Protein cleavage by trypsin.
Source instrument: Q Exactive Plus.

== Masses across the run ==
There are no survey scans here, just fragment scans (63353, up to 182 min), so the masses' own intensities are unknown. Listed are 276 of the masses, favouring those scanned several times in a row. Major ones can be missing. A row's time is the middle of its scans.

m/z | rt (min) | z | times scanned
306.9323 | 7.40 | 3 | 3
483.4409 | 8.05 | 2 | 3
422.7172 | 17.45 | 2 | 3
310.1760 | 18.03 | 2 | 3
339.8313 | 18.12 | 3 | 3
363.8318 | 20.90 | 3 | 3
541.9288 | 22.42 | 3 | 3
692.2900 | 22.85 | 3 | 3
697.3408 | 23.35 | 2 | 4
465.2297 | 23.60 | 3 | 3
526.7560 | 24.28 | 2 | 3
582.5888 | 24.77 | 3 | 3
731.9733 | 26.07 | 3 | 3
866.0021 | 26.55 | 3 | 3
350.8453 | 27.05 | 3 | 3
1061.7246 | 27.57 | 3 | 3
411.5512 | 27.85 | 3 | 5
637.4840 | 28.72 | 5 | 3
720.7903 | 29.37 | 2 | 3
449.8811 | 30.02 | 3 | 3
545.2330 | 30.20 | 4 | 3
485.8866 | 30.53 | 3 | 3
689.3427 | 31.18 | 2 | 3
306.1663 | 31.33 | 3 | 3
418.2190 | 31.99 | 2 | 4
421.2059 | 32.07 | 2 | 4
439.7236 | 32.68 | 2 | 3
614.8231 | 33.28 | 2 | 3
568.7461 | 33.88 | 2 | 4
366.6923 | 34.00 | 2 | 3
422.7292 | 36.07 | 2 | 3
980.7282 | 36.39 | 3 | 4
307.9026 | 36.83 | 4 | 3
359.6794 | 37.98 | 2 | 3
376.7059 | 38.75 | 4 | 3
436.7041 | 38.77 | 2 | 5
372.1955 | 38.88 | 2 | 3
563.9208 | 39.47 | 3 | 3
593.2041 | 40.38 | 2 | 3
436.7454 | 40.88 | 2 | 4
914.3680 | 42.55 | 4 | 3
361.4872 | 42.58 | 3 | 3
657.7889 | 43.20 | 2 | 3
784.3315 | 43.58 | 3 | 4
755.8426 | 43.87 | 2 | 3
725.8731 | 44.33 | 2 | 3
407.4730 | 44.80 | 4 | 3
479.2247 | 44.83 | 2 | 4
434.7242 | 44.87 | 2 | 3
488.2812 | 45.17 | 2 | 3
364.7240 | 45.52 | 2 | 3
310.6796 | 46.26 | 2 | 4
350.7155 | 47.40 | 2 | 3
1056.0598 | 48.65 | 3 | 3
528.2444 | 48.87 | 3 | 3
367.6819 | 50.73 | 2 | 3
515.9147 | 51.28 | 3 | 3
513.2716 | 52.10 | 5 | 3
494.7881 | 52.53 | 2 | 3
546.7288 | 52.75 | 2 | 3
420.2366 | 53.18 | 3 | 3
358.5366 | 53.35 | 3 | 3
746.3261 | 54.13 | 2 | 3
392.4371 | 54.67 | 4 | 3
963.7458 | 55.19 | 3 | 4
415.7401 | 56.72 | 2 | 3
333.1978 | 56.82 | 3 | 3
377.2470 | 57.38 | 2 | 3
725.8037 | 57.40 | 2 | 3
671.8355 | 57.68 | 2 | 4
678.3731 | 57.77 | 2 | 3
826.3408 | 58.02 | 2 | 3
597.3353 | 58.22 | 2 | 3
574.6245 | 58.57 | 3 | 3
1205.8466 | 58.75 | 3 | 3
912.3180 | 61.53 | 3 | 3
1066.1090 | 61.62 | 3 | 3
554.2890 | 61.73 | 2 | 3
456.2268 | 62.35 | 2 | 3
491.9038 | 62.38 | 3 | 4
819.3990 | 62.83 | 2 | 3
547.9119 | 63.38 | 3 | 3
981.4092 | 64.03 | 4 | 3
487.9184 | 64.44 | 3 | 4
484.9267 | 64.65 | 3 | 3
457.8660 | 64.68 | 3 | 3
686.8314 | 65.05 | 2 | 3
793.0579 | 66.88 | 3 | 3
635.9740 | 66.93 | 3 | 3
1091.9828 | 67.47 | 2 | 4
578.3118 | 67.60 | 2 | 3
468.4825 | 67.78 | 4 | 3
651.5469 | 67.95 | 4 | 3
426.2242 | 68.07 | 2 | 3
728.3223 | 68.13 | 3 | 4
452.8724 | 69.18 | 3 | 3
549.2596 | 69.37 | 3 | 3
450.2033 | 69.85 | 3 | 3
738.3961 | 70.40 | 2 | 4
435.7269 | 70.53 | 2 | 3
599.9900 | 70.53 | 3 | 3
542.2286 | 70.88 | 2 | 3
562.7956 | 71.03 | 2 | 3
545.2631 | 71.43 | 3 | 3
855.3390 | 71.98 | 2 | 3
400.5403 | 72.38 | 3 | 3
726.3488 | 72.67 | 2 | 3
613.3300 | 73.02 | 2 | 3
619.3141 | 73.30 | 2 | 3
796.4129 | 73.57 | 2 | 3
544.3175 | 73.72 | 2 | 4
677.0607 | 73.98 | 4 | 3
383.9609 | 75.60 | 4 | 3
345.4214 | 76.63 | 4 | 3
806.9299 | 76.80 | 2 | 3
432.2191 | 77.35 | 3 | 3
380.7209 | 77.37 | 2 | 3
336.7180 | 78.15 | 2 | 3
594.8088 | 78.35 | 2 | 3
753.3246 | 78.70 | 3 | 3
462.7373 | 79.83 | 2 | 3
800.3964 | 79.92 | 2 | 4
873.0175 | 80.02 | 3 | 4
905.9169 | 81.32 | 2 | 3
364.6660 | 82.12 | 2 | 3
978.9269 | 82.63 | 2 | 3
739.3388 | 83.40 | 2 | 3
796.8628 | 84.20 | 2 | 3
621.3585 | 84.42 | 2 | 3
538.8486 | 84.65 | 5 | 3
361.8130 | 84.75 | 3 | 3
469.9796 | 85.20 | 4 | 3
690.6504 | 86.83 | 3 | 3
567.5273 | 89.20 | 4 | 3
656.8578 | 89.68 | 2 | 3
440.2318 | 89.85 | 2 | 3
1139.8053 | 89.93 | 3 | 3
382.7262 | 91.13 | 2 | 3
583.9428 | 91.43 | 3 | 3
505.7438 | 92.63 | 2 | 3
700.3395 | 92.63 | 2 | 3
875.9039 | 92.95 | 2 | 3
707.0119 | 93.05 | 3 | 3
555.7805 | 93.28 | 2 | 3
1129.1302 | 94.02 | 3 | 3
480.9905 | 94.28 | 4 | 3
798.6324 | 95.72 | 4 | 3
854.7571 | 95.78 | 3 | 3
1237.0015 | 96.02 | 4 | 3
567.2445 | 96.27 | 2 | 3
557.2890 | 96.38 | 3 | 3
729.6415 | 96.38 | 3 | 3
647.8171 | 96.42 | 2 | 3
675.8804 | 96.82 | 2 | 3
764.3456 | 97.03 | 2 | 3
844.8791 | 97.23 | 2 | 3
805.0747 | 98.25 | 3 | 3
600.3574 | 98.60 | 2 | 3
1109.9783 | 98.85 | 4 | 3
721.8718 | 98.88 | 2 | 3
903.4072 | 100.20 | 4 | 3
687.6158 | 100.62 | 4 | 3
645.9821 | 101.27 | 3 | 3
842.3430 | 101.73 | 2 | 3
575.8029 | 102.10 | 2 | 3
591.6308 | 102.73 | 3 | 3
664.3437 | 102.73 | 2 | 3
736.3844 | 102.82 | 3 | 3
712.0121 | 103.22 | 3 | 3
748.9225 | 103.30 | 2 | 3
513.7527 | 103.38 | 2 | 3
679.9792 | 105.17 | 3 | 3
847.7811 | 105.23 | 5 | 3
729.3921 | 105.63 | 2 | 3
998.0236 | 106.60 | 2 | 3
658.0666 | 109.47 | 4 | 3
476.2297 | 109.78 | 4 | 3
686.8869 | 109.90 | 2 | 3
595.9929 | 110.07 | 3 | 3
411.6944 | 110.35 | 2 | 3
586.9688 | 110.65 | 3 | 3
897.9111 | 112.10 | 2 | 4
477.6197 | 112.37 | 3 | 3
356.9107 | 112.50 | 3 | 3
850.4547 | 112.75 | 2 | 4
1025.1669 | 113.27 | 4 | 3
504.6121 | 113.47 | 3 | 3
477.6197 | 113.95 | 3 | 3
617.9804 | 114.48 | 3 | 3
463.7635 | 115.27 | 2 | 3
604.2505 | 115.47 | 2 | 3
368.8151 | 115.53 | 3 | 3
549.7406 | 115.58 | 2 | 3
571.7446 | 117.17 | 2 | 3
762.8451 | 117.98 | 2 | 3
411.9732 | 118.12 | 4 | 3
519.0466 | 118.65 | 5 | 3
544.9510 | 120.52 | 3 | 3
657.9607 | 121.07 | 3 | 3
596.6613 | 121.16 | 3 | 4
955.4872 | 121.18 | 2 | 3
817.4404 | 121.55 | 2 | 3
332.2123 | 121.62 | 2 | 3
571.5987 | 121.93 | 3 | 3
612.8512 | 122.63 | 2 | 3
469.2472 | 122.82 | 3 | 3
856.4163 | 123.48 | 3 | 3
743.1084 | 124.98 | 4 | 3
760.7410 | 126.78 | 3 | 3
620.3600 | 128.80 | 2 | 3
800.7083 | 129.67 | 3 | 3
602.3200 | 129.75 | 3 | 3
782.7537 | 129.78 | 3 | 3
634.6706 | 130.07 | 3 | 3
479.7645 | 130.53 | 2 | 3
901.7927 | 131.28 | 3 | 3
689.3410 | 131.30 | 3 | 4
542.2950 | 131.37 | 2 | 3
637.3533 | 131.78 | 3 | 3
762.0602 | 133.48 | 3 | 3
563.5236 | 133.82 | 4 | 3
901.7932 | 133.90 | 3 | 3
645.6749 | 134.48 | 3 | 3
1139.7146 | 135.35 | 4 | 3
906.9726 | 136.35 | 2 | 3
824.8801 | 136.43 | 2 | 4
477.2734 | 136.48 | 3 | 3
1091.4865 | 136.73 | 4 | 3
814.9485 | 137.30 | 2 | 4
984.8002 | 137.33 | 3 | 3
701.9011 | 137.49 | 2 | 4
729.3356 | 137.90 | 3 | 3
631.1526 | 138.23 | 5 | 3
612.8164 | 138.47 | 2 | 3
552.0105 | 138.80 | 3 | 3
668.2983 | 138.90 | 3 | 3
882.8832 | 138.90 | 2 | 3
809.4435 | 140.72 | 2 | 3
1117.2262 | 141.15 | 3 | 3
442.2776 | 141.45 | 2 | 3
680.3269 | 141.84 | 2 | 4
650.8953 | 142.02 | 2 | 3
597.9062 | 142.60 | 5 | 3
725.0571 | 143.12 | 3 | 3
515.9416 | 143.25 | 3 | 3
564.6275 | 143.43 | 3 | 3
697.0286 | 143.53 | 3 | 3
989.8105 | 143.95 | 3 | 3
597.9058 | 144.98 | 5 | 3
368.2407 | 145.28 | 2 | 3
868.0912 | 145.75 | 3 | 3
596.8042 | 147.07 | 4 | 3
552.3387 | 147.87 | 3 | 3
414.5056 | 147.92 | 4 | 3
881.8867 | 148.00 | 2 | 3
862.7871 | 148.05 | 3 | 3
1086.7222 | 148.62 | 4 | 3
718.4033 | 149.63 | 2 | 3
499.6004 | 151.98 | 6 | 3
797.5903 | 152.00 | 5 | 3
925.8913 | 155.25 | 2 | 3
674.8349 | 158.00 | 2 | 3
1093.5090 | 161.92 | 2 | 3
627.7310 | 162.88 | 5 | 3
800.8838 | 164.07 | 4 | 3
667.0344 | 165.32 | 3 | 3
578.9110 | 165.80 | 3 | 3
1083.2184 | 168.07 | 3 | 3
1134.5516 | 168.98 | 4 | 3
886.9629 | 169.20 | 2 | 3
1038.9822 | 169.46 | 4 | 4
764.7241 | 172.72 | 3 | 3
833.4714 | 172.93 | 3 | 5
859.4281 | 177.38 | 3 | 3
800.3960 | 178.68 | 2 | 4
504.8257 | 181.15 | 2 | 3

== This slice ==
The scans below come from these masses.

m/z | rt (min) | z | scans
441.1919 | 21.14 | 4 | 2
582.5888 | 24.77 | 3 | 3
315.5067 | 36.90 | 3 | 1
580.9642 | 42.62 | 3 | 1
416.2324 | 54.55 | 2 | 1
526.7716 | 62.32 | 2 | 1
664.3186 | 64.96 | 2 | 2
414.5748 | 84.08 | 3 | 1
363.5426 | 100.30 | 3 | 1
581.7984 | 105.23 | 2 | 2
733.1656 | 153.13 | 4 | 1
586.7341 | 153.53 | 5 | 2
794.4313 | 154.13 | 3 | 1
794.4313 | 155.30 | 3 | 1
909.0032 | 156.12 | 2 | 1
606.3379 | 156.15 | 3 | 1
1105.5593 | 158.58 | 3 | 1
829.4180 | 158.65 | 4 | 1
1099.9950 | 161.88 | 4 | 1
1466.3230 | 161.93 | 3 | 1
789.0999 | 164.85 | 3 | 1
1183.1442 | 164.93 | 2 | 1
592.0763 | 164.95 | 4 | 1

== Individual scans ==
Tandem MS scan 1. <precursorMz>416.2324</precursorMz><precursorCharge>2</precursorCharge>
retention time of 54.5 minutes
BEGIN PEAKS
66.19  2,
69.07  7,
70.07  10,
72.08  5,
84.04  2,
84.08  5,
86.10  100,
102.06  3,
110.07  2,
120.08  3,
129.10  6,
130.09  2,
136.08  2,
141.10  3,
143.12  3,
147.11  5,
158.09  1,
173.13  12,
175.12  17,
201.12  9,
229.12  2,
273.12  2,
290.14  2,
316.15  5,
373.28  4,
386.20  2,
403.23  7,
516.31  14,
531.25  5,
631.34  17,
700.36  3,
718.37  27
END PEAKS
Explained peaks: {"86.10": "L/I immonium", "718.37": "y6", "631.34": "y5", "175.12": "y1", "516.31": "y4", "173.13": "a2", "201.12": "b2", "403.23": "y3", "316.15": "b3", "700.36": "y6-H2O", "273.12": "y2-NH3", "386.20": "y3-NH3", "229.12": "internal DI", "290.14": "y2", "158.09": "y1-NH3"}
Possible identities:
* ISDIIDR, probability 0.99

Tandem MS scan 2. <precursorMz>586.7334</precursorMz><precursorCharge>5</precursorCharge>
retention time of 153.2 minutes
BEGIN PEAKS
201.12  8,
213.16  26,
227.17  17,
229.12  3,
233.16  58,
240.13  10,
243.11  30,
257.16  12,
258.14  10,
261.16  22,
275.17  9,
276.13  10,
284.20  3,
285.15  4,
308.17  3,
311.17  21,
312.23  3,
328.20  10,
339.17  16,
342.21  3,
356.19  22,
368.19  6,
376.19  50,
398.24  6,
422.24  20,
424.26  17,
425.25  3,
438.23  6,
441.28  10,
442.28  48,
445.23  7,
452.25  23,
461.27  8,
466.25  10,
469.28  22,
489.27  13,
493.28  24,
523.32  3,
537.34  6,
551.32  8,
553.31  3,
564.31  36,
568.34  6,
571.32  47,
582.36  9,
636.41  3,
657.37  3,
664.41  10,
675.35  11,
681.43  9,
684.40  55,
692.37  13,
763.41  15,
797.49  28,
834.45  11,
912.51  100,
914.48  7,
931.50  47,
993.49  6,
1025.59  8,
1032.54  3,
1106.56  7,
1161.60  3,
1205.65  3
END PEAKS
Explained peaks: {"931.50": "y9", "564.31": "y5", "243.11": "internal GNA", "493.28": "y4", "452.25": "b5-NH3", "469.28": "b5", "356.19": "internal LGNA", "422.24": "y3", "227.17": "b2", "763.41": "y7", "692.37": "y6", "257.16": "y2-H2O", "675.35": "y6-NH3", "834.45": "y8", "466.25": "y9^2", "258.14": "y2-NH3", "240.13": "internal PAA", "664.41": "b7-NH3", "441.28": "a5", "681.43": "b7", "582.36": "b6", "275.17": "y2", "445.23": "internal LGHH", "914.48": "y9-NH3", "398.24": "b4", "368.19": "internal PAAQ", "285.15": "internal LGN", "308.17": "internal LGH", "1032.54": "y10", "312.23": "internal VIV", "284.20": "b3", "1161.60": "y11-H2O"}
Possible identities:
* LLGNAIVIVLGHHLGKDFTPAAQAAFQK, probability 0.99

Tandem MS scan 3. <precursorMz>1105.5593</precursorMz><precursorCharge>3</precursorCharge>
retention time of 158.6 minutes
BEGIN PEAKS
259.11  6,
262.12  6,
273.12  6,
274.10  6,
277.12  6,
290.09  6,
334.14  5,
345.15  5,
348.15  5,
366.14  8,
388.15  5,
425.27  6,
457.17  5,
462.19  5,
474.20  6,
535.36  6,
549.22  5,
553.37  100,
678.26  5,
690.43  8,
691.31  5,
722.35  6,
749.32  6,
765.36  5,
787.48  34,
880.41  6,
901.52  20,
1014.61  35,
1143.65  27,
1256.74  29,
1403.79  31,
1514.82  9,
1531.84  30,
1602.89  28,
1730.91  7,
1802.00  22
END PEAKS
Explained peaks: {"553.37": "y5", "1014.61": "y9", "787.48": "y7", "1403.79": "y12", "1531.84": "y13", "1256.74": "y11", "1602.89": "y14", "1143.65": "y10", "1802.00": "y16", "901.52": "y8", "1514.82": "y13-NH3", "690.43": "y6", "262.12": "internal NF", "749.32": "b7", "277.12": "internal FE", "274.10": "b3", "259.11": "internal FE-H2O", "549.22": "b5", "462.19": "internal DFQA", "678.26": "b6", "348.15": "internal FEA"}
Possible identities:
* GESQFEALNFDFQAQAQFLELNPHPPVLK, probability 0.99

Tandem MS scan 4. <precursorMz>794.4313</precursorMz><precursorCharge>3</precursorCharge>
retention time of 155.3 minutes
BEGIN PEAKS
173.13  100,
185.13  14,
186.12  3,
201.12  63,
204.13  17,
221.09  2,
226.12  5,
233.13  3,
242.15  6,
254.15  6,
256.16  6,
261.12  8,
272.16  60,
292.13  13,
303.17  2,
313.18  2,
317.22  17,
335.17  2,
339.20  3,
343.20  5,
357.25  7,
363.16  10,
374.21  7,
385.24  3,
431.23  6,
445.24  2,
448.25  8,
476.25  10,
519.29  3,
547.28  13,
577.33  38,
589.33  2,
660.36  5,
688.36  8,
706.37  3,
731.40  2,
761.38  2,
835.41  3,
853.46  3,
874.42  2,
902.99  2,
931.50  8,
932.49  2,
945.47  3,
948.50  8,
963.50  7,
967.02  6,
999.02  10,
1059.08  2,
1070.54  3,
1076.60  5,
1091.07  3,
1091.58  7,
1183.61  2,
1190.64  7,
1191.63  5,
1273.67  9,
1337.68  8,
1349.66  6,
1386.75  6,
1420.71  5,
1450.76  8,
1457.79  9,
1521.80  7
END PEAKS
Explained peaks: {"173.13": "a2", "201.12": "b2", "272.16": "b3", "577.33": "y5", "204.13": "y2", "317.22": "y3", "185.13": "internal AI", "292.13": "internal AGY", "363.16": "internal AGYA", "999.02": "y18^2", "1273.67": "y11-CH4SO", "1457.79": "y13-CH4SO", "948.50": "y8", "1450.76": "y12", "261.12": "internal PY", "931.50": "y17-CH4SO^2", "1337.68": "y11", "688.36": "y6-H2O", "963.50": "y17^2", "1190.64": "y10", "1521.80": "y13", "357.25": "a4", "374.21": "internal PYL", "1091.58": "y20^2+i", "1386.75": "y12-CH4SO", "431.23": "internal PYLG", "967.02": "y18-CH4SO^2", "254.15": "b3-H2O", "256.16": "internal AIA", "242.15": "internal IAG", "1076.60": "y9", "1191.63": "b12", "233.13": "internal PY-CO", "186.12": "y2-H2O", "853.46": "y15^2", "835.41": "y7", "385.24": "b4", "1091.07": "y20^2", "706.37": "y6", "1059.08": "y20-CH4SO^2", "221.09": "internal GY", "313.18": "internal AIAG"}
Possible identities:
* TVAIAGYALALM[+15.9949]NKLEEPYLGK, probability 0.99

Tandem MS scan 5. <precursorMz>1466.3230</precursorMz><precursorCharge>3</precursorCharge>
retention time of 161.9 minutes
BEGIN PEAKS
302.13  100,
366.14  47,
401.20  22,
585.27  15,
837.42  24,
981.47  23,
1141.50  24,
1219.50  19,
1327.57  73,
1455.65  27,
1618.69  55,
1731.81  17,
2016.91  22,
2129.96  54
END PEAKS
Explained peaks: {"302.13": "b3", "1327.57": "y11", "1618.69": "y13", "2129.96": "y18", "1455.65": "y12", "837.42": "y7", "1141.50": "y10", "981.47": "y9", "2016.91": "y17", "401.20": "b4", "1731.81": "y14", "585.27": "internal PVSWD"}
Possible identities:
* ATEVPVSWDSFNNGDC[+57.0215]FILDLGNNIYQWC[+57.0215]GSGSNKFER, probability 0.90

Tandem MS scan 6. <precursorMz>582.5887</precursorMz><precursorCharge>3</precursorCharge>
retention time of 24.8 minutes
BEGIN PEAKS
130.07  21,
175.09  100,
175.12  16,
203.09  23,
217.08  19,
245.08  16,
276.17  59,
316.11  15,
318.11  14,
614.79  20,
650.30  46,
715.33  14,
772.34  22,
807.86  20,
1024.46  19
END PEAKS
Explained peaks: {"175.09": "a2", "276.17": "y2", "650.30": "y12^2", "203.09": "b2", "772.34": "y14^2", "807.86": "y15^2", "614.79": "y11^2", "217.08": "internal SE", "175.12": "y1", "245.08": "internal DE", "316.11": "internal ADE", "318.11": "b3"}
Possible identities:
* MADEAGSEAHREGETR, probability 0.90

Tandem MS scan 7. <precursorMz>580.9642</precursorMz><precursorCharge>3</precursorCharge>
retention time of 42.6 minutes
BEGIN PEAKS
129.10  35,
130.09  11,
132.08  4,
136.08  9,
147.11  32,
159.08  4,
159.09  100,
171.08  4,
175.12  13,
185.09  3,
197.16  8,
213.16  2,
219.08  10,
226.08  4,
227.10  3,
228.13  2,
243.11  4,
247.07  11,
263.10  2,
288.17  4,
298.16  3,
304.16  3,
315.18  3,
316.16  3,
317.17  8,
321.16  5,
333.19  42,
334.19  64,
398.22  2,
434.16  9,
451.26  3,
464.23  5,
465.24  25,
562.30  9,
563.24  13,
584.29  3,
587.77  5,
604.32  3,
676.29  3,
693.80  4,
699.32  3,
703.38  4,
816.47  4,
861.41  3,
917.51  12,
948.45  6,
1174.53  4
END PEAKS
Explained peaks: {"175.12": "y1", "948.45": "y8", "587.77": "y10^2", "1174.53": "y10", "693.80": "y12^2", "676.29": "y5", "861.41": "y7", "304.16": "y2"}
Possible identities:
* KILPDPESGKNEEER, probability 0.90

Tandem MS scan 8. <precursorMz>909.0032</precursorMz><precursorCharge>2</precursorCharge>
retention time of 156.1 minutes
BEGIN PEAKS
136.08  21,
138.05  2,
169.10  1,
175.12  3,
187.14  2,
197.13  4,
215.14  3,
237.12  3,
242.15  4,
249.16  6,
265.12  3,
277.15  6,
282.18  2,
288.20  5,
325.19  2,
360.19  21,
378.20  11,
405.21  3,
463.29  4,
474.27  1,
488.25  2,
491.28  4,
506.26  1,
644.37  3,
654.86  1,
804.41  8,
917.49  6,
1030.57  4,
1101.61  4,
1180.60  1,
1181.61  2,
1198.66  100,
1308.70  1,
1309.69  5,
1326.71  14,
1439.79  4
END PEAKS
Explained peaks: {"1198.66": "y11", "136.08": "Y immonium", "360.19": "b3-H2O", "1326.71": "y12", "378.20": "b3", "804.41": "y7", "917.49": "y8", "249.16": "internal YL-CO", "277.15": "internal YL", "1309.69": "y12-NH3", "288.20": "y2", "1439.79": "y13", "463.29": "a4", "491.28": "b4", "1030.57": "y9", "1101.61": "y10", "197.13": "b2-H2O", "242.15": "internal LQ", "405.21": "internal YLQ", "644.37": "y6", "175.12": "y1", "265.12": "internal TY", "215.14": "b2", "237.12": "internal TY-CO", "187.14": "a2", "282.18": "internal PAL", "169.10": "internal PA", "506.26": "internal TYLQ", "654.86": "y12-H2O^2", "474.27": "y4", "1308.70": "y12-H2O"}
Possible identities:
* LTYLQPALLC[+57.0215]GLGELR, probability 0.99

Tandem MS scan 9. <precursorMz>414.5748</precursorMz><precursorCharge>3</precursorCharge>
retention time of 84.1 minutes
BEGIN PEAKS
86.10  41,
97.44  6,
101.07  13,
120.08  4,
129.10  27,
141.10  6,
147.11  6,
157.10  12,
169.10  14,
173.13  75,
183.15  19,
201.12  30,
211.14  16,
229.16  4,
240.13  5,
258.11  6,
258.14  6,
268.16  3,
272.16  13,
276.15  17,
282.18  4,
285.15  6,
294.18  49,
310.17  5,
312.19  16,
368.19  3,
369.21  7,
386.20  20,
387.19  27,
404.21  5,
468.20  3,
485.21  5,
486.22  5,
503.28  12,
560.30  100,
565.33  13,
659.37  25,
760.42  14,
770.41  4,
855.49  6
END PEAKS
Explained peaks: {"560.30": "y5", "173.13": "a2", "294.18": "internal PLT-H2O", "86.10": "L/I immonium", "201.12": "b2", "129.10": "y1-H2O", "387.19": "y3-NH3", "659.37": "y6", "386.20": "y3-H2O", "183.15": "internal PL-CO", "276.15": "y2", "312.19": "internal PLT", "211.14": "internal PL", "760.42": "y7", "169.10": "internal AP", "101.07": "Q immonium", "272.16": "b3", "565.33": "b6-H2O", "157.10": "internal VG", "503.28": "y4", "369.21": "b4", "141.10": "internal AP-CO", "285.15": "internal GVQ", "258.11": "internal QE", "855.49": "y8-H2O", "258.14": "y2-H2O", "147.11": "y1", "404.21": "y3", "282.18": "internal LAP"}
Possible identities:
* SLAPLTVGVQEK, probability 0.99

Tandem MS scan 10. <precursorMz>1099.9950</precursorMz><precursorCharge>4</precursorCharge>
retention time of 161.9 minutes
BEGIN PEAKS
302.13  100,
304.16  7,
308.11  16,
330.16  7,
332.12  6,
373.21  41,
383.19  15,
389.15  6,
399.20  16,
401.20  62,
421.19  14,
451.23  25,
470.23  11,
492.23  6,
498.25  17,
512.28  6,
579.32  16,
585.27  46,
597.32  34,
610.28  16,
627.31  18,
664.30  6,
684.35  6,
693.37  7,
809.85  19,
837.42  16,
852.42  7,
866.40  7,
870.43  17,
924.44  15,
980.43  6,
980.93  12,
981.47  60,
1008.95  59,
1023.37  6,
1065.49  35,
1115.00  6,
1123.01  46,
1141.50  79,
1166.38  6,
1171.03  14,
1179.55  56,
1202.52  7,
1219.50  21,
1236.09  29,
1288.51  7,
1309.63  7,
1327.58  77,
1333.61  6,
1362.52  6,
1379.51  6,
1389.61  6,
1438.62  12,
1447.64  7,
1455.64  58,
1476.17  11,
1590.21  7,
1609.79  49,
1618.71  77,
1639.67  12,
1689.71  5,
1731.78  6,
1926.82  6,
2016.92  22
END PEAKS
The same neutral mass as scan 5, in a different charge state and at about the same time. The peaks in common include scan 5's b4, y7, y9, y10, y11, y12, y13 and y14.
Explained peaks: {"302.13": "b3", "1141.50": "y10", "1327.58": "y11", "1618.71": "y13", "401.20": "b4", "981.47": "y9", "1008.95": "y17^2", "1455.64": "y12", "1179.55": "y20^2", "1123.01": "y19^2", "585.27": "internal PVSWD", "373.21": "a4", "1065.49": "y18^2", "597.32": "b6", "1236.09": "y21^2", "451.23": "y3", "809.85": "y13^2", "498.25": "b5", "870.43": "b8", "308.11": "internal C[+57.0215]F", "837.42": "y7", "399.20": "internal LGNN", "579.32": "y4", "383.19": "b4-H2O", "924.44": "y8", "421.19": "internal C[+57.0215]FI", "1171.03": "y20-NH3^2", "980.93": "y16^2+i", "1438.62": "y12-NH3", "330.16": "internal TEV", "1447.64": "b13", "852.42": "b8-H2O", "304.16": "y2", "1309.63": "y22^2", "866.40": "y14^2", "693.37": "y5", "664.30": "y11^2", "684.35": "b7", "980.43": "y16^2", "1731.78": "y14", "389.15": "internal SWD", "1333.61": "b12"}
Possible identities:
* ATEVPVSWDSFNNGDC[+57.0215]FILDLGNNIYQWC[+57.0215]GSGSNKFER, probability 0.99

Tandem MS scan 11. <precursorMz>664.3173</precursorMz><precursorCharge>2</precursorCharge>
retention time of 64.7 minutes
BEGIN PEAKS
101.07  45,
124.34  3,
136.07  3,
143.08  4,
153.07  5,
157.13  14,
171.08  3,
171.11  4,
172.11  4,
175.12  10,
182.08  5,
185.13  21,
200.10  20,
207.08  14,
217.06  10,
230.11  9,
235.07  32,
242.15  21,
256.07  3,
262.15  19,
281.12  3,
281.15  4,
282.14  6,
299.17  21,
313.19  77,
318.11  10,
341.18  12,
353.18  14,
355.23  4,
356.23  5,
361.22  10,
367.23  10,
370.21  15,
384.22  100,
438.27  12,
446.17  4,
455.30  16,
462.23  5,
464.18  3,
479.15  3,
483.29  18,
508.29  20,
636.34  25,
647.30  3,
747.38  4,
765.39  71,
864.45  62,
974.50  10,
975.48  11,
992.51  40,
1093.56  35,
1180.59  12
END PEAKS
Explained peaks: {"765.39": "y6", "864.45": "y7", "101.07": "Q immonium", "992.51": "y8", "1093.56": "y9", "235.07": "b2", "636.34": "y5", "508.29": "y4", "262.15": "y2", "207.08": "a2", "1180.59": "y10", "975.48": "y8-NH3", "217.06": "b2-H2O", "175.12": "y1", "974.50": "y8-H2O", "318.11": "b3-H2O", "361.22": "y3", "230.11": "internal TQ", "462.23": "internal QFVS", "446.17": "b4-H2O", "747.38": "y6-H2O", "464.18": "b4", "171.08": "b2-CH4SO"}
Possible identities:
* M[+15.9949]STQVEQFVSR, probability 0.99

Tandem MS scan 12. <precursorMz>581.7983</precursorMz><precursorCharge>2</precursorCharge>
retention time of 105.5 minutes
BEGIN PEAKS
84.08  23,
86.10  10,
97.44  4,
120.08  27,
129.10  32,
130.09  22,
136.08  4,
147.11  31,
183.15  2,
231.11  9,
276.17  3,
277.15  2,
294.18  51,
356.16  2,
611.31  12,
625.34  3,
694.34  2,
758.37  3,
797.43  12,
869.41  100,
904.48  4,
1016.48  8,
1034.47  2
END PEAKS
Explained peaks: {"869.41": "b7", "294.18": "y2", "129.10": "y1-H2O", "147.11": "y1", "120.08": "F immonium", "84.08": "K-NH3 immonium", "130.09": "y1-NH3", "611.31": "internal PIRED", "86.10": "L/I immonium", "231.11": "a2", "1016.48": "b8", "904.48": "y7", "276.17": "y2-H2O", "625.34": "b5", "694.34": "y5", "356.16": "b3", "277.15": "y2-NH3"}
Possible identities:
* [-17.0265]-QFPIREDFK, probability 0.99

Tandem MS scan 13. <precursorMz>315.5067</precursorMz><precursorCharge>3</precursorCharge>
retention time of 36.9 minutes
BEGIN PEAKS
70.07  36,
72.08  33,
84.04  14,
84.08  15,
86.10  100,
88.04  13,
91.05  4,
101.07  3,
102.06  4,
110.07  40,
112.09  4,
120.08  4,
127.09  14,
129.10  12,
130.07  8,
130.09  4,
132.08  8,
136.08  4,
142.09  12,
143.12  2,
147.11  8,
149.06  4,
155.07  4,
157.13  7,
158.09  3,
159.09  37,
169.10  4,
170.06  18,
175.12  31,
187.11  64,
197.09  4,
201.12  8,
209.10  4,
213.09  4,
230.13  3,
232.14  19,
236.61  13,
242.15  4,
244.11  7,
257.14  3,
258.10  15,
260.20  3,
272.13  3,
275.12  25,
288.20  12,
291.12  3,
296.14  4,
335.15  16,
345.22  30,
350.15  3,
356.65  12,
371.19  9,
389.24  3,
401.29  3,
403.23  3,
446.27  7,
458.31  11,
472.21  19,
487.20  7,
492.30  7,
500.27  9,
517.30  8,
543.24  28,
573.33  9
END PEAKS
Explained peaks: {"86.10": "L/I immonium", "110.07": "H immonium", "70.07": "P immonium", "175.12": "y1", "345.22": "y3", "275.12": "b2", "232.14": "y2", "88.04": "D immonium", "458.31": "y4", "573.33": "y5", "244.11": "b4^2", "487.20": "b4", "112.09": "R-NH3 immonium", "158.09": "y1-NH3", "350.15": "internal HPD"}
Possible identities:
* HHPDILGR, probability 0.99

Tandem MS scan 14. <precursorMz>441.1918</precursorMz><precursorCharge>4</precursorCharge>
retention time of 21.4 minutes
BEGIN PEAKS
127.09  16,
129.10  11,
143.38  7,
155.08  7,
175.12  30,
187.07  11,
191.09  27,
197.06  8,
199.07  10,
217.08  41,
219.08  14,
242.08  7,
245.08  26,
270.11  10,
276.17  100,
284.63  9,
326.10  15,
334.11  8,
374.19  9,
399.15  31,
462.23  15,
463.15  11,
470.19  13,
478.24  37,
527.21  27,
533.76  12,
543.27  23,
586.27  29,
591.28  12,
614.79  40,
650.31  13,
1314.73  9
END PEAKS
Relative to scan 6, the neutral mass is about 15.99 Da heavier. The peaks in common include scan 6's y1, y2, y11^2 and y12^2. Moved by the same mass: scan 6's b2 to 219.08, b3 to 334.11.
Explained peaks: {"276.17": "y2", "217.08": "internal SE", "614.79": "y11^2", "478.24": "y8^2", "399.15": "b4-CH4SO", "175.12": "y1", "586.27": "y10^2", "527.21": "b6-CH4SO", "191.09": "a2", "245.08": "internal DE", "462.23": "y4", "219.08": "b2", "470.19": "b5-CH4SO", "650.31": "y12^2", "533.76": "y9-H2O^2", "591.28": "y5", "187.07": "internal AD", "463.15": "b4", "199.07": "internal SE-H2O", "270.11": "b3-CH4SO", "374.19": "y6^2", "334.11": "b3", "155.08": "b2-CH4SO"}
Possible identities:
* M[+15.9949]ADEAGSEAHREGETR, probability 0.99

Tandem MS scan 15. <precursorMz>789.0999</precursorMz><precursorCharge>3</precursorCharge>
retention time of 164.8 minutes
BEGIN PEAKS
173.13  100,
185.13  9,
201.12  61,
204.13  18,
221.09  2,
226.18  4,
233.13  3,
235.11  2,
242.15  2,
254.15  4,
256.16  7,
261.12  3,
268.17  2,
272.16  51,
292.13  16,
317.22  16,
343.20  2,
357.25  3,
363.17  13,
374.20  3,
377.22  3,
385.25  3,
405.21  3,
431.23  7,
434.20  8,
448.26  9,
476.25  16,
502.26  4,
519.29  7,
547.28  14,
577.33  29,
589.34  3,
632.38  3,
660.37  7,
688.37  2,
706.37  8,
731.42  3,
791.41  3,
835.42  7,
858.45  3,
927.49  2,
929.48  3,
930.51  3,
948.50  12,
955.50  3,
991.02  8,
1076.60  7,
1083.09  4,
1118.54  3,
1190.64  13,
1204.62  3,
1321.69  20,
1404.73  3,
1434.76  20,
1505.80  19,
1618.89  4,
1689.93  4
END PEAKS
Against scan 4, this peptide measures about 15.99 Da lighter. Recurring here: that scan's y2, y3, y5, y6, y7, y8, y9 and y10. Moved by the same mass, divided by the ion's charge: that scan's y11 to 1321.69, y12 to 1434.76, y13 to 1505.80, y17^2 to 955.50, y18^2 to 991.02.
Explained peaks: {"173.13": "a2", "201.12": "b2", "272.16": "b3", "577.33": "y5", "1321.69": "y11", "1434.76": "y12", "1505.80": "y13", "204.13": "y2", "317.22": "y3", "292.13": "internal AGY", "1190.64": "y10", "363.17": "internal AGYA", "948.50": "y8", "185.13": "internal AI", "706.37": "y6", "991.02": "y18^2", "256.16": "internal AIA", "431.23": "internal PYLG", "1076.60": "y9", "835.42": "y7", "1618.89": "y14", "254.15": "b3-H2O", "1083.09": "y20^2", "1689.93": "y15", "261.12": "internal PY", "374.20": "internal PYL", "955.50": "y17^2", "233.13": "internal PY-CO", "405.21": "internal IAGY", "385.25": "b4", "930.51": "y8-H2O", "357.25": "a4", "688.37": "y6-H2O", "221.09": "internal GY", "235.11": "internal YA"}
Possible identities:
* TVAIAGYALALMNKLEEPYLGK, probability 0.99

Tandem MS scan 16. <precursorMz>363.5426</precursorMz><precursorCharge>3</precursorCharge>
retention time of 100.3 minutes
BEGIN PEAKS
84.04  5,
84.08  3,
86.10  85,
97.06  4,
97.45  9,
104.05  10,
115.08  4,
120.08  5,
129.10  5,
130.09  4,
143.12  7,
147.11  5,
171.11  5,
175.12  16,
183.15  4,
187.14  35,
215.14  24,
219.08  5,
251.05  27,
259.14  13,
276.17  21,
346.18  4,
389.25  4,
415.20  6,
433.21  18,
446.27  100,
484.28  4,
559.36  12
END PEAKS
Explained peaks: {"446.27": "y4", "86.10": "L/I immonium", "187.14": "a2", "215.14": "b2", "276.17": "y2", "433.21": "b4", "175.12": "y1", "259.14": "y2-NH3", "559.36": "y5", "104.05": "M immonium", "143.12": "internal LG-CO", "415.20": "b4-H2O", "219.08": "internal MS", "171.11": "internal LG", "389.25": "y3", "346.18": "b3"}
Possible identities:
* TLMSPLGITR, probability 0.99

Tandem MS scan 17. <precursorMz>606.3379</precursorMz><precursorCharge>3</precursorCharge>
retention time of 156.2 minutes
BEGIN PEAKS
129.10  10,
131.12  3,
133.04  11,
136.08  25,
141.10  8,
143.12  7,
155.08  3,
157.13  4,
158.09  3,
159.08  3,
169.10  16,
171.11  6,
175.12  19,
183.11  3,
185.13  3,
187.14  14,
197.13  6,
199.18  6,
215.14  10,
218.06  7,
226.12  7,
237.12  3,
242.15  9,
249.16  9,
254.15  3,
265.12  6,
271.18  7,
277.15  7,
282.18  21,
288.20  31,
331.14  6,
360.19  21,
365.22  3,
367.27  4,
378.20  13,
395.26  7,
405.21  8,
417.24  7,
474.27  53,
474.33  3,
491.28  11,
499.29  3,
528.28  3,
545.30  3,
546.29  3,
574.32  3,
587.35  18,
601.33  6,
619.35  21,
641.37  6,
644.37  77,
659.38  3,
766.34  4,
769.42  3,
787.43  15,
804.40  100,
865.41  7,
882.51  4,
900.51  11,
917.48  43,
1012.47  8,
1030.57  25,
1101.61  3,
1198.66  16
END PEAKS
Same neutral mass as scan 8, at another charge and at about the same time. The peaks in common include scan 8's y2, y4, y6, y7, y8, y9, y10 and y11.
Explained peaks: {"804.40": "y7", "644.37": "y6", "474.27": "y4", "917.48": "y8", "288.20": "y2", "136.08": "Y immonium", "1030.57": "y9", "619.35": "b5", "360.19": "b3-H2O", "282.18": "internal PAL", "175.12": "y1", "587.35": "y5", "1198.66": "y11", "169.10": "internal PA", "787.43": "b7", "187.14": "a2", "378.20": "b3", "900.51": "b8", "133.04": "C(cam) immonium", "491.28": "b4", "215.14": "b2", "242.15": "internal LQ", "249.16": "internal YL-CO", "141.10": "internal PA-CO", "405.21": "internal YLQ", "218.06": "internal C[+57.0215]G", "395.26": "internal PALL", "277.15": "internal YL", "226.12": "internal QP", "417.24": "y3", "271.18": "y2-NH3", "143.12": "internal GL-CO", "601.33": "b5-H2O", "171.11": "internal GL", "331.14": "internal LC[+57.0215]G", "265.12": "internal TY", "197.13": "b2-H2O", "157.13": "internal AL-CO", "882.51": "b8-H2O", "769.42": "b7-H2O", "185.13": "internal AL", "1101.61": "y10", "237.12": "internal TY-CO", "158.09": "y1-NH3"}
Possible identities:
* LTYLQPALLC[+57.0215]GLGELR, probability 0.99

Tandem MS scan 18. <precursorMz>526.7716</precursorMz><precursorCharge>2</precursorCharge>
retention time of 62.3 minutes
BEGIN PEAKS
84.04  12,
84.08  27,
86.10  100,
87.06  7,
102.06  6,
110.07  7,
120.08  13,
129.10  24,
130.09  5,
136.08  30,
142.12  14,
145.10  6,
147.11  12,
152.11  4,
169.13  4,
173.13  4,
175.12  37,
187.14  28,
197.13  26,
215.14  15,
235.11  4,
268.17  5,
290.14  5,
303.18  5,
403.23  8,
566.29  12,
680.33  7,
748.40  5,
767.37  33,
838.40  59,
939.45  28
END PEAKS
Explained peaks: {"86.10": "L/I immonium", "838.40": "y7", "175.12": "y1", "767.37": "y6", "136.08": "Y immonium", "187.14": "a2", "939.45": "y8", "197.13": "b2-H2O", "215.14": "b2", "566.29": "y4", "403.23": "y3", "87.06": "N immonium", "680.33": "y5", "290.14": "y2", "268.17": "b3-H2O"}
Possible identities:
* LTASNYLDR, probability 0.99

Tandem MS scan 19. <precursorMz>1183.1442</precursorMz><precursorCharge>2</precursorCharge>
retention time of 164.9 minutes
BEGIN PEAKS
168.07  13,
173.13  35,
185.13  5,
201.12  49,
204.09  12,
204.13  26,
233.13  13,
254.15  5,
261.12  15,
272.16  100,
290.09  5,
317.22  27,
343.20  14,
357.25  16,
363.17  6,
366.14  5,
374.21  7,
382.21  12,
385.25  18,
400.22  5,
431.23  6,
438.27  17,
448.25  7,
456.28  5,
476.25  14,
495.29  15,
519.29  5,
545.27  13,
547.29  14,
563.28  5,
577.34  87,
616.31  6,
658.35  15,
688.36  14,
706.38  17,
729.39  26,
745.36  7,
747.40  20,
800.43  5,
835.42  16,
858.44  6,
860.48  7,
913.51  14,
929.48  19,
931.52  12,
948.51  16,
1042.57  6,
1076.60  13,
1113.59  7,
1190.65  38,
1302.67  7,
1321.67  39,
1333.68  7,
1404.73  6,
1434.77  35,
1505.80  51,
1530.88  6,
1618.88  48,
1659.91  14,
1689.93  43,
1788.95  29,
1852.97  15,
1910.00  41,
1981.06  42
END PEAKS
Same neutral mass as scan 15, at another charge and at about the same time. Shared peaks include that scan's y8, y9, y10, y11, y12, y13, y14 and y15.
Explained peaks: {"272.16": "b3", "577.34": "y5", "1505.80": "y13", "201.12": "b2", "1618.88": "y14", "1689.93": "y15", "1981.06": "y18", "1910.00": "y17", "1321.67": "y11", "1190.65": "y10", "1434.77": "y12", "173.13": "a2", "1788.95": "b17", "317.22": "y3", "204.13": "y2", "729.39": "b8-H2O", "747.40": "b8", "385.25": "b4", "706.38": "y6", "438.27": "b5-H2O", "835.42": "y7", "948.51": "y8", "357.25": "a4", "1852.97": "y16", "261.12": "internal PY", "495.29": "b6-H2O", "658.35": "b7-H2O", "688.36": "y6-H2O", "1659.91": "b16", "913.51": "b10-H2O", "233.13": "internal PY-CO", "1076.60": "y9", "931.52": "b10", "860.48": "b9", "374.21": "internal PYL", "431.23": "internal PYLG", "363.17": "internal AGYA", "1530.88": "b15", "185.13": "internal AI", "456.28": "b5", "254.15": "b3-H2O"}
Possible identities:
* TVAIAGYALALMNKLEEPYLGK, probability 0.99

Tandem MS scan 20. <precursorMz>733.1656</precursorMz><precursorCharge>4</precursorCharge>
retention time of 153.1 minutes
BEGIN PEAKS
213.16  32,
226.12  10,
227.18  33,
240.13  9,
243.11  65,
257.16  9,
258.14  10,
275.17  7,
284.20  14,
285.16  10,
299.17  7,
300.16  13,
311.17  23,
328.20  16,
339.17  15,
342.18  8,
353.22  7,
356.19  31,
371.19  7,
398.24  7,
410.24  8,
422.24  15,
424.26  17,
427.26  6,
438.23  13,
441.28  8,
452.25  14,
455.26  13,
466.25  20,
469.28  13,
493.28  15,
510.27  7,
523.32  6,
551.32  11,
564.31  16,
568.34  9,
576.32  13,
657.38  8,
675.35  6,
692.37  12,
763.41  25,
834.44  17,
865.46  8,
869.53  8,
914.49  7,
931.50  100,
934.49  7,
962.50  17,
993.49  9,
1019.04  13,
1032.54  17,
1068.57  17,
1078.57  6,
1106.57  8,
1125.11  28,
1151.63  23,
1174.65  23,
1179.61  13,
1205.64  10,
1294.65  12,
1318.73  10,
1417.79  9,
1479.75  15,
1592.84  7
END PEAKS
The same neutral mass as scan 2, in a different charge state and at about the same time. Recurring here: scan 2's y4, y5, y6, y7, y8, y9, y9^2 and y10.
Explained peaks: {"931.50": "y9", "243.11": "internal GNA", "227.18": "b2", "213.16": "internal IV", "356.19": "internal LGNA", "1125.11": "y21^2", "763.41": "y7", "1174.65": "y22^2", "466.25": "y9^2", "834.44": "y8", "1068.57": "y20^2", "962.50": "y18^2", "1032.54": "y10", "564.31": "y5", "422.24": "y3", "1479.75": "y14", "493.28": "y4", "452.25": "b5-NH3", "284.20": "b3", "469.28": "b5", "1019.04": "y19^2", "1179.61": "y11", "692.37": "y6", "1294.65": "y12", "285.16": "internal LGN", "258.14": "y2-NH3", "257.16": "y2-H2O", "240.13": "internal PAA", "342.18": "internal AAQA", "865.46": "y16^2", "441.28": "a5", "398.24": "b4", "1592.84": "y15", "510.27": "internal PAAQAA", "299.17": "internal NAI", "275.17": "y2", "675.35": "y6-NH3"}
Possible identities:
* LLGNAIVIVLGHHLGKDFTPAAQAAFQK, probability 0.99

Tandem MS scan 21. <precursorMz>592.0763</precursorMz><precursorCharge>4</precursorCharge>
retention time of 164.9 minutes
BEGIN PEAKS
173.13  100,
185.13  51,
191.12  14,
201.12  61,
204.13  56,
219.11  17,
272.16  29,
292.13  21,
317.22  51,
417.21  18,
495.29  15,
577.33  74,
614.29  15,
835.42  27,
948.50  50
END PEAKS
The same neutral mass as scan 15, at another charge and at about the same time. The peaks in common include that scan's b2, b3, y2, y3, y5, y7 and y8.
Explained peaks: {"173.13": "a2", "577.33": "y5", "201.12": "b2", "204.13": "y2", "185.13": "internal AI", "317.22": "y3", "948.50": "y8", "272.16": "b3", "835.42": "y7", "292.13": "internal AGY", "495.29": "b6-H2O"}
Possible identities:
* TVAIAGYALALMNKLEEPYLGK, probability 0.90

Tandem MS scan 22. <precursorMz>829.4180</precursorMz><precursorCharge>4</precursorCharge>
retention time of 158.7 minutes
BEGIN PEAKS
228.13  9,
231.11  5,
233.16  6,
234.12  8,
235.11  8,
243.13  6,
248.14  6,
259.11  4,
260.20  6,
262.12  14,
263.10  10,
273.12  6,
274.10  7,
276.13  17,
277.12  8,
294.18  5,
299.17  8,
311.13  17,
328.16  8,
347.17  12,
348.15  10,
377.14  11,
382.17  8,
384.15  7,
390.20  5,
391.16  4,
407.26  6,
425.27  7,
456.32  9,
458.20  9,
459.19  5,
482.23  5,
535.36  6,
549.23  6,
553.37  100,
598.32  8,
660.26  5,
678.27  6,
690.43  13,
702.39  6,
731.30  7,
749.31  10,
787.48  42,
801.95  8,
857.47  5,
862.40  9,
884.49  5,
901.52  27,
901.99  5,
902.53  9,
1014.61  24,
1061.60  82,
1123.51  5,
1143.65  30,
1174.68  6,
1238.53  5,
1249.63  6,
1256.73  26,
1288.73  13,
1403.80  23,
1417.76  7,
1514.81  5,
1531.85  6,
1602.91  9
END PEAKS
The same neutral mass as scan 3, at another charge and at about the same time. Shared peaks include that scan's y7, y8, y9, y10, y11, y12, y13 and y14.
Explained peaks: {"553.37": "y5", "787.48": "y7", "1143.65": "y10", "901.52": "y8", "1256.73": "y11", "1014.61": "y9", "1403.80": "y12", "276.13": "internal QF", "262.12": "internal NF", "690.43": "y6", "347.17": "internal FQA", "377.14": "internal NFD", "263.10": "internal FD", "749.31": "b7", "348.15": "internal FEA", "228.13": "internal LN", "1602.91": "y14", "456.32": "y4", "862.40": "b8", "277.12": "internal FE", "234.12": "internal NF-CO", "235.11": "internal FD-CO", "299.17": "internal ALN", "801.95": "y14^2", "328.16": "internal QAQ", "384.15": "b4-H2O", "274.10": "b3", "731.30": "b7-H2O", "407.26": "internal PPVL", "549.23": "b5", "1531.85": "y13", "243.13": "internal LE", "678.27": "b6", "248.14": "internal QF-CO", "260.20": "y2", "857.47": "y15-NH3^2", "884.49": "y8-NH3", "660.26": "b6-H2O", "390.20": "internal FLE", "1123.51": "b10", "294.18": "internal PPV", "1238.53": "b11", "391.16": "internal DFQ", "259.11": "internal FE-H2O"}
Possible identities:
* GESQFEALNFDFQAQAQFLELNPHPPVLK, probability 0.99
Further peaks fit a co-eluting peptide: AAVENLPTFLVELSR (2+), giving b6 598.32, y9 1061.60, y10 1174.68, y11 1288.73, y12 1417.76

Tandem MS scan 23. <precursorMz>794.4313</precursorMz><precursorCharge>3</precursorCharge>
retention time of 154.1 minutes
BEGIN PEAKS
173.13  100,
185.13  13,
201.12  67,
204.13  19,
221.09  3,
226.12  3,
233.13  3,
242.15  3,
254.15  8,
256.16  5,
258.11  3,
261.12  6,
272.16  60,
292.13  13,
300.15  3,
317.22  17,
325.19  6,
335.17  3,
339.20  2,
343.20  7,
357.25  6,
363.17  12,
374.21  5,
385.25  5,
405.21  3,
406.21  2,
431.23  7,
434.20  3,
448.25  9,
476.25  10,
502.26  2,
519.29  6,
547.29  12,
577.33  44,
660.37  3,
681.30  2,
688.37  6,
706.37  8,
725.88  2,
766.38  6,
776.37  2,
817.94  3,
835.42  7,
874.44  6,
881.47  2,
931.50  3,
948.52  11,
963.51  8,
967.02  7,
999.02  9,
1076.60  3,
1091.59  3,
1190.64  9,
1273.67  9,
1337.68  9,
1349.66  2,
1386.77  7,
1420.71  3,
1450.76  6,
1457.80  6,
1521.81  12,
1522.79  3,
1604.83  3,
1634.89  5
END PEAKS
The same precursor as scan 4. Recurring here: that scan's y8, y9, y10, y11, y12, y13, y17^2 and y18^2.
Explained peaks: {"173.13": "a2", "201.12": "b2", "272.16": "b3", "577.33": "y5", "204.13": "y2", "317.22": "y3", "185.13": "internal AI", "292.13": "internal AGY", "363.17": "internal AGYA", "1521.81": "y13", "948.52": "y8", "1273.67": "y11-CH4SO", "999.02": "y18^2", "1190.64": "y10", "1337.68": "y11", "254.15": "b3-H2O", "963.51": "y17^2", "706.37": "y6", "835.42": "y7", "431.23": "internal PYLG", "967.02": "y18-CH4SO^2", "1386.77": "y12-CH4SO", "261.12": "internal PY", "357.25": "a4", "1450.76": "y12", "688.37": "y6-H2O", "1457.80": "y13-CH4SO", "374.21": "internal PYL", "1634.89": "y14", "385.25": "b4", "256.16": "internal AIA", "233.13": "internal PY-CO", "242.15": "internal IAG", "1076.60": "y9", "221.09": "internal GY", "405.21": "internal IAGY", "931.50": "y17-CH4SO^2", "817.94": "y14^2", "725.88": "y12^2"}
Possible identities:
* TVAIAGYALALM[+15.9949]NKLEEPYLGK, probability 0.99

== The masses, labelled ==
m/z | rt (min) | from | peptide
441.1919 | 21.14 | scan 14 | M[+15.9949]ADEAGSEAHREGETR
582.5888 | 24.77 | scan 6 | MADEAGSEAHREGETR
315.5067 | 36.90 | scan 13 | HHPDILGR
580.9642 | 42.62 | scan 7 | KILPDPESGKNEEER
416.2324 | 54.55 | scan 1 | ISDIIDR
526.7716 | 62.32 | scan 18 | LTASNYLDR
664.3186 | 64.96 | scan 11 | M[+15.9949]STQVEQFVSR
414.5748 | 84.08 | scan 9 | SLAPLTVGVQEK
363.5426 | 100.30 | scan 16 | TLMSPLGITR
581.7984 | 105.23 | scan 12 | [-17.0265]-QFPIREDFK
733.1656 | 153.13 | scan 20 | LLGNAIVIVLGHHLGKDFTPAAQAAFQK
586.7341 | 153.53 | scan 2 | LLGNAIVIVLGHHLGKDFTPAAQAAFQK
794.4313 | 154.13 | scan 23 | TVAIAGYALALM[+15.9949]NKLEEPYLGK
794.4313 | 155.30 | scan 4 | TVAIAGYALALM[+15.9949]NKLEEPYLGK
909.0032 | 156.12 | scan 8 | LTYLQPALLC[+57.0215]GLGELR
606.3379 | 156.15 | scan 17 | LTYLQPALLC[+57.0215]GLGELR
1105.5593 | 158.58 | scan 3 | GESQFEALNFDFQAQAQFLELNPHPPVLK
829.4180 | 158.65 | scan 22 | GESQFEALNFDFQAQAQFLELNPHPPVLK
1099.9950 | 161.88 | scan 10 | ATEVPVSWDSFNNGDC[+57.0215]FILDLGNNIYQWC[+57.0215]GSGSNKFER
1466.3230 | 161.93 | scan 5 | ATEVPVSWDSFNNGDC[+57.0215]FILDLGNNIYQWC[+57.0215]GSGSNKFER
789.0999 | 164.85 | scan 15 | TVAIAGYALALMNKLEEPYLGK
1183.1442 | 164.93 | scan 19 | TVAIAGYALALMNKLEEPYLGK
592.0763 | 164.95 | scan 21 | TVAIAGYALALMNKLEEPYLGK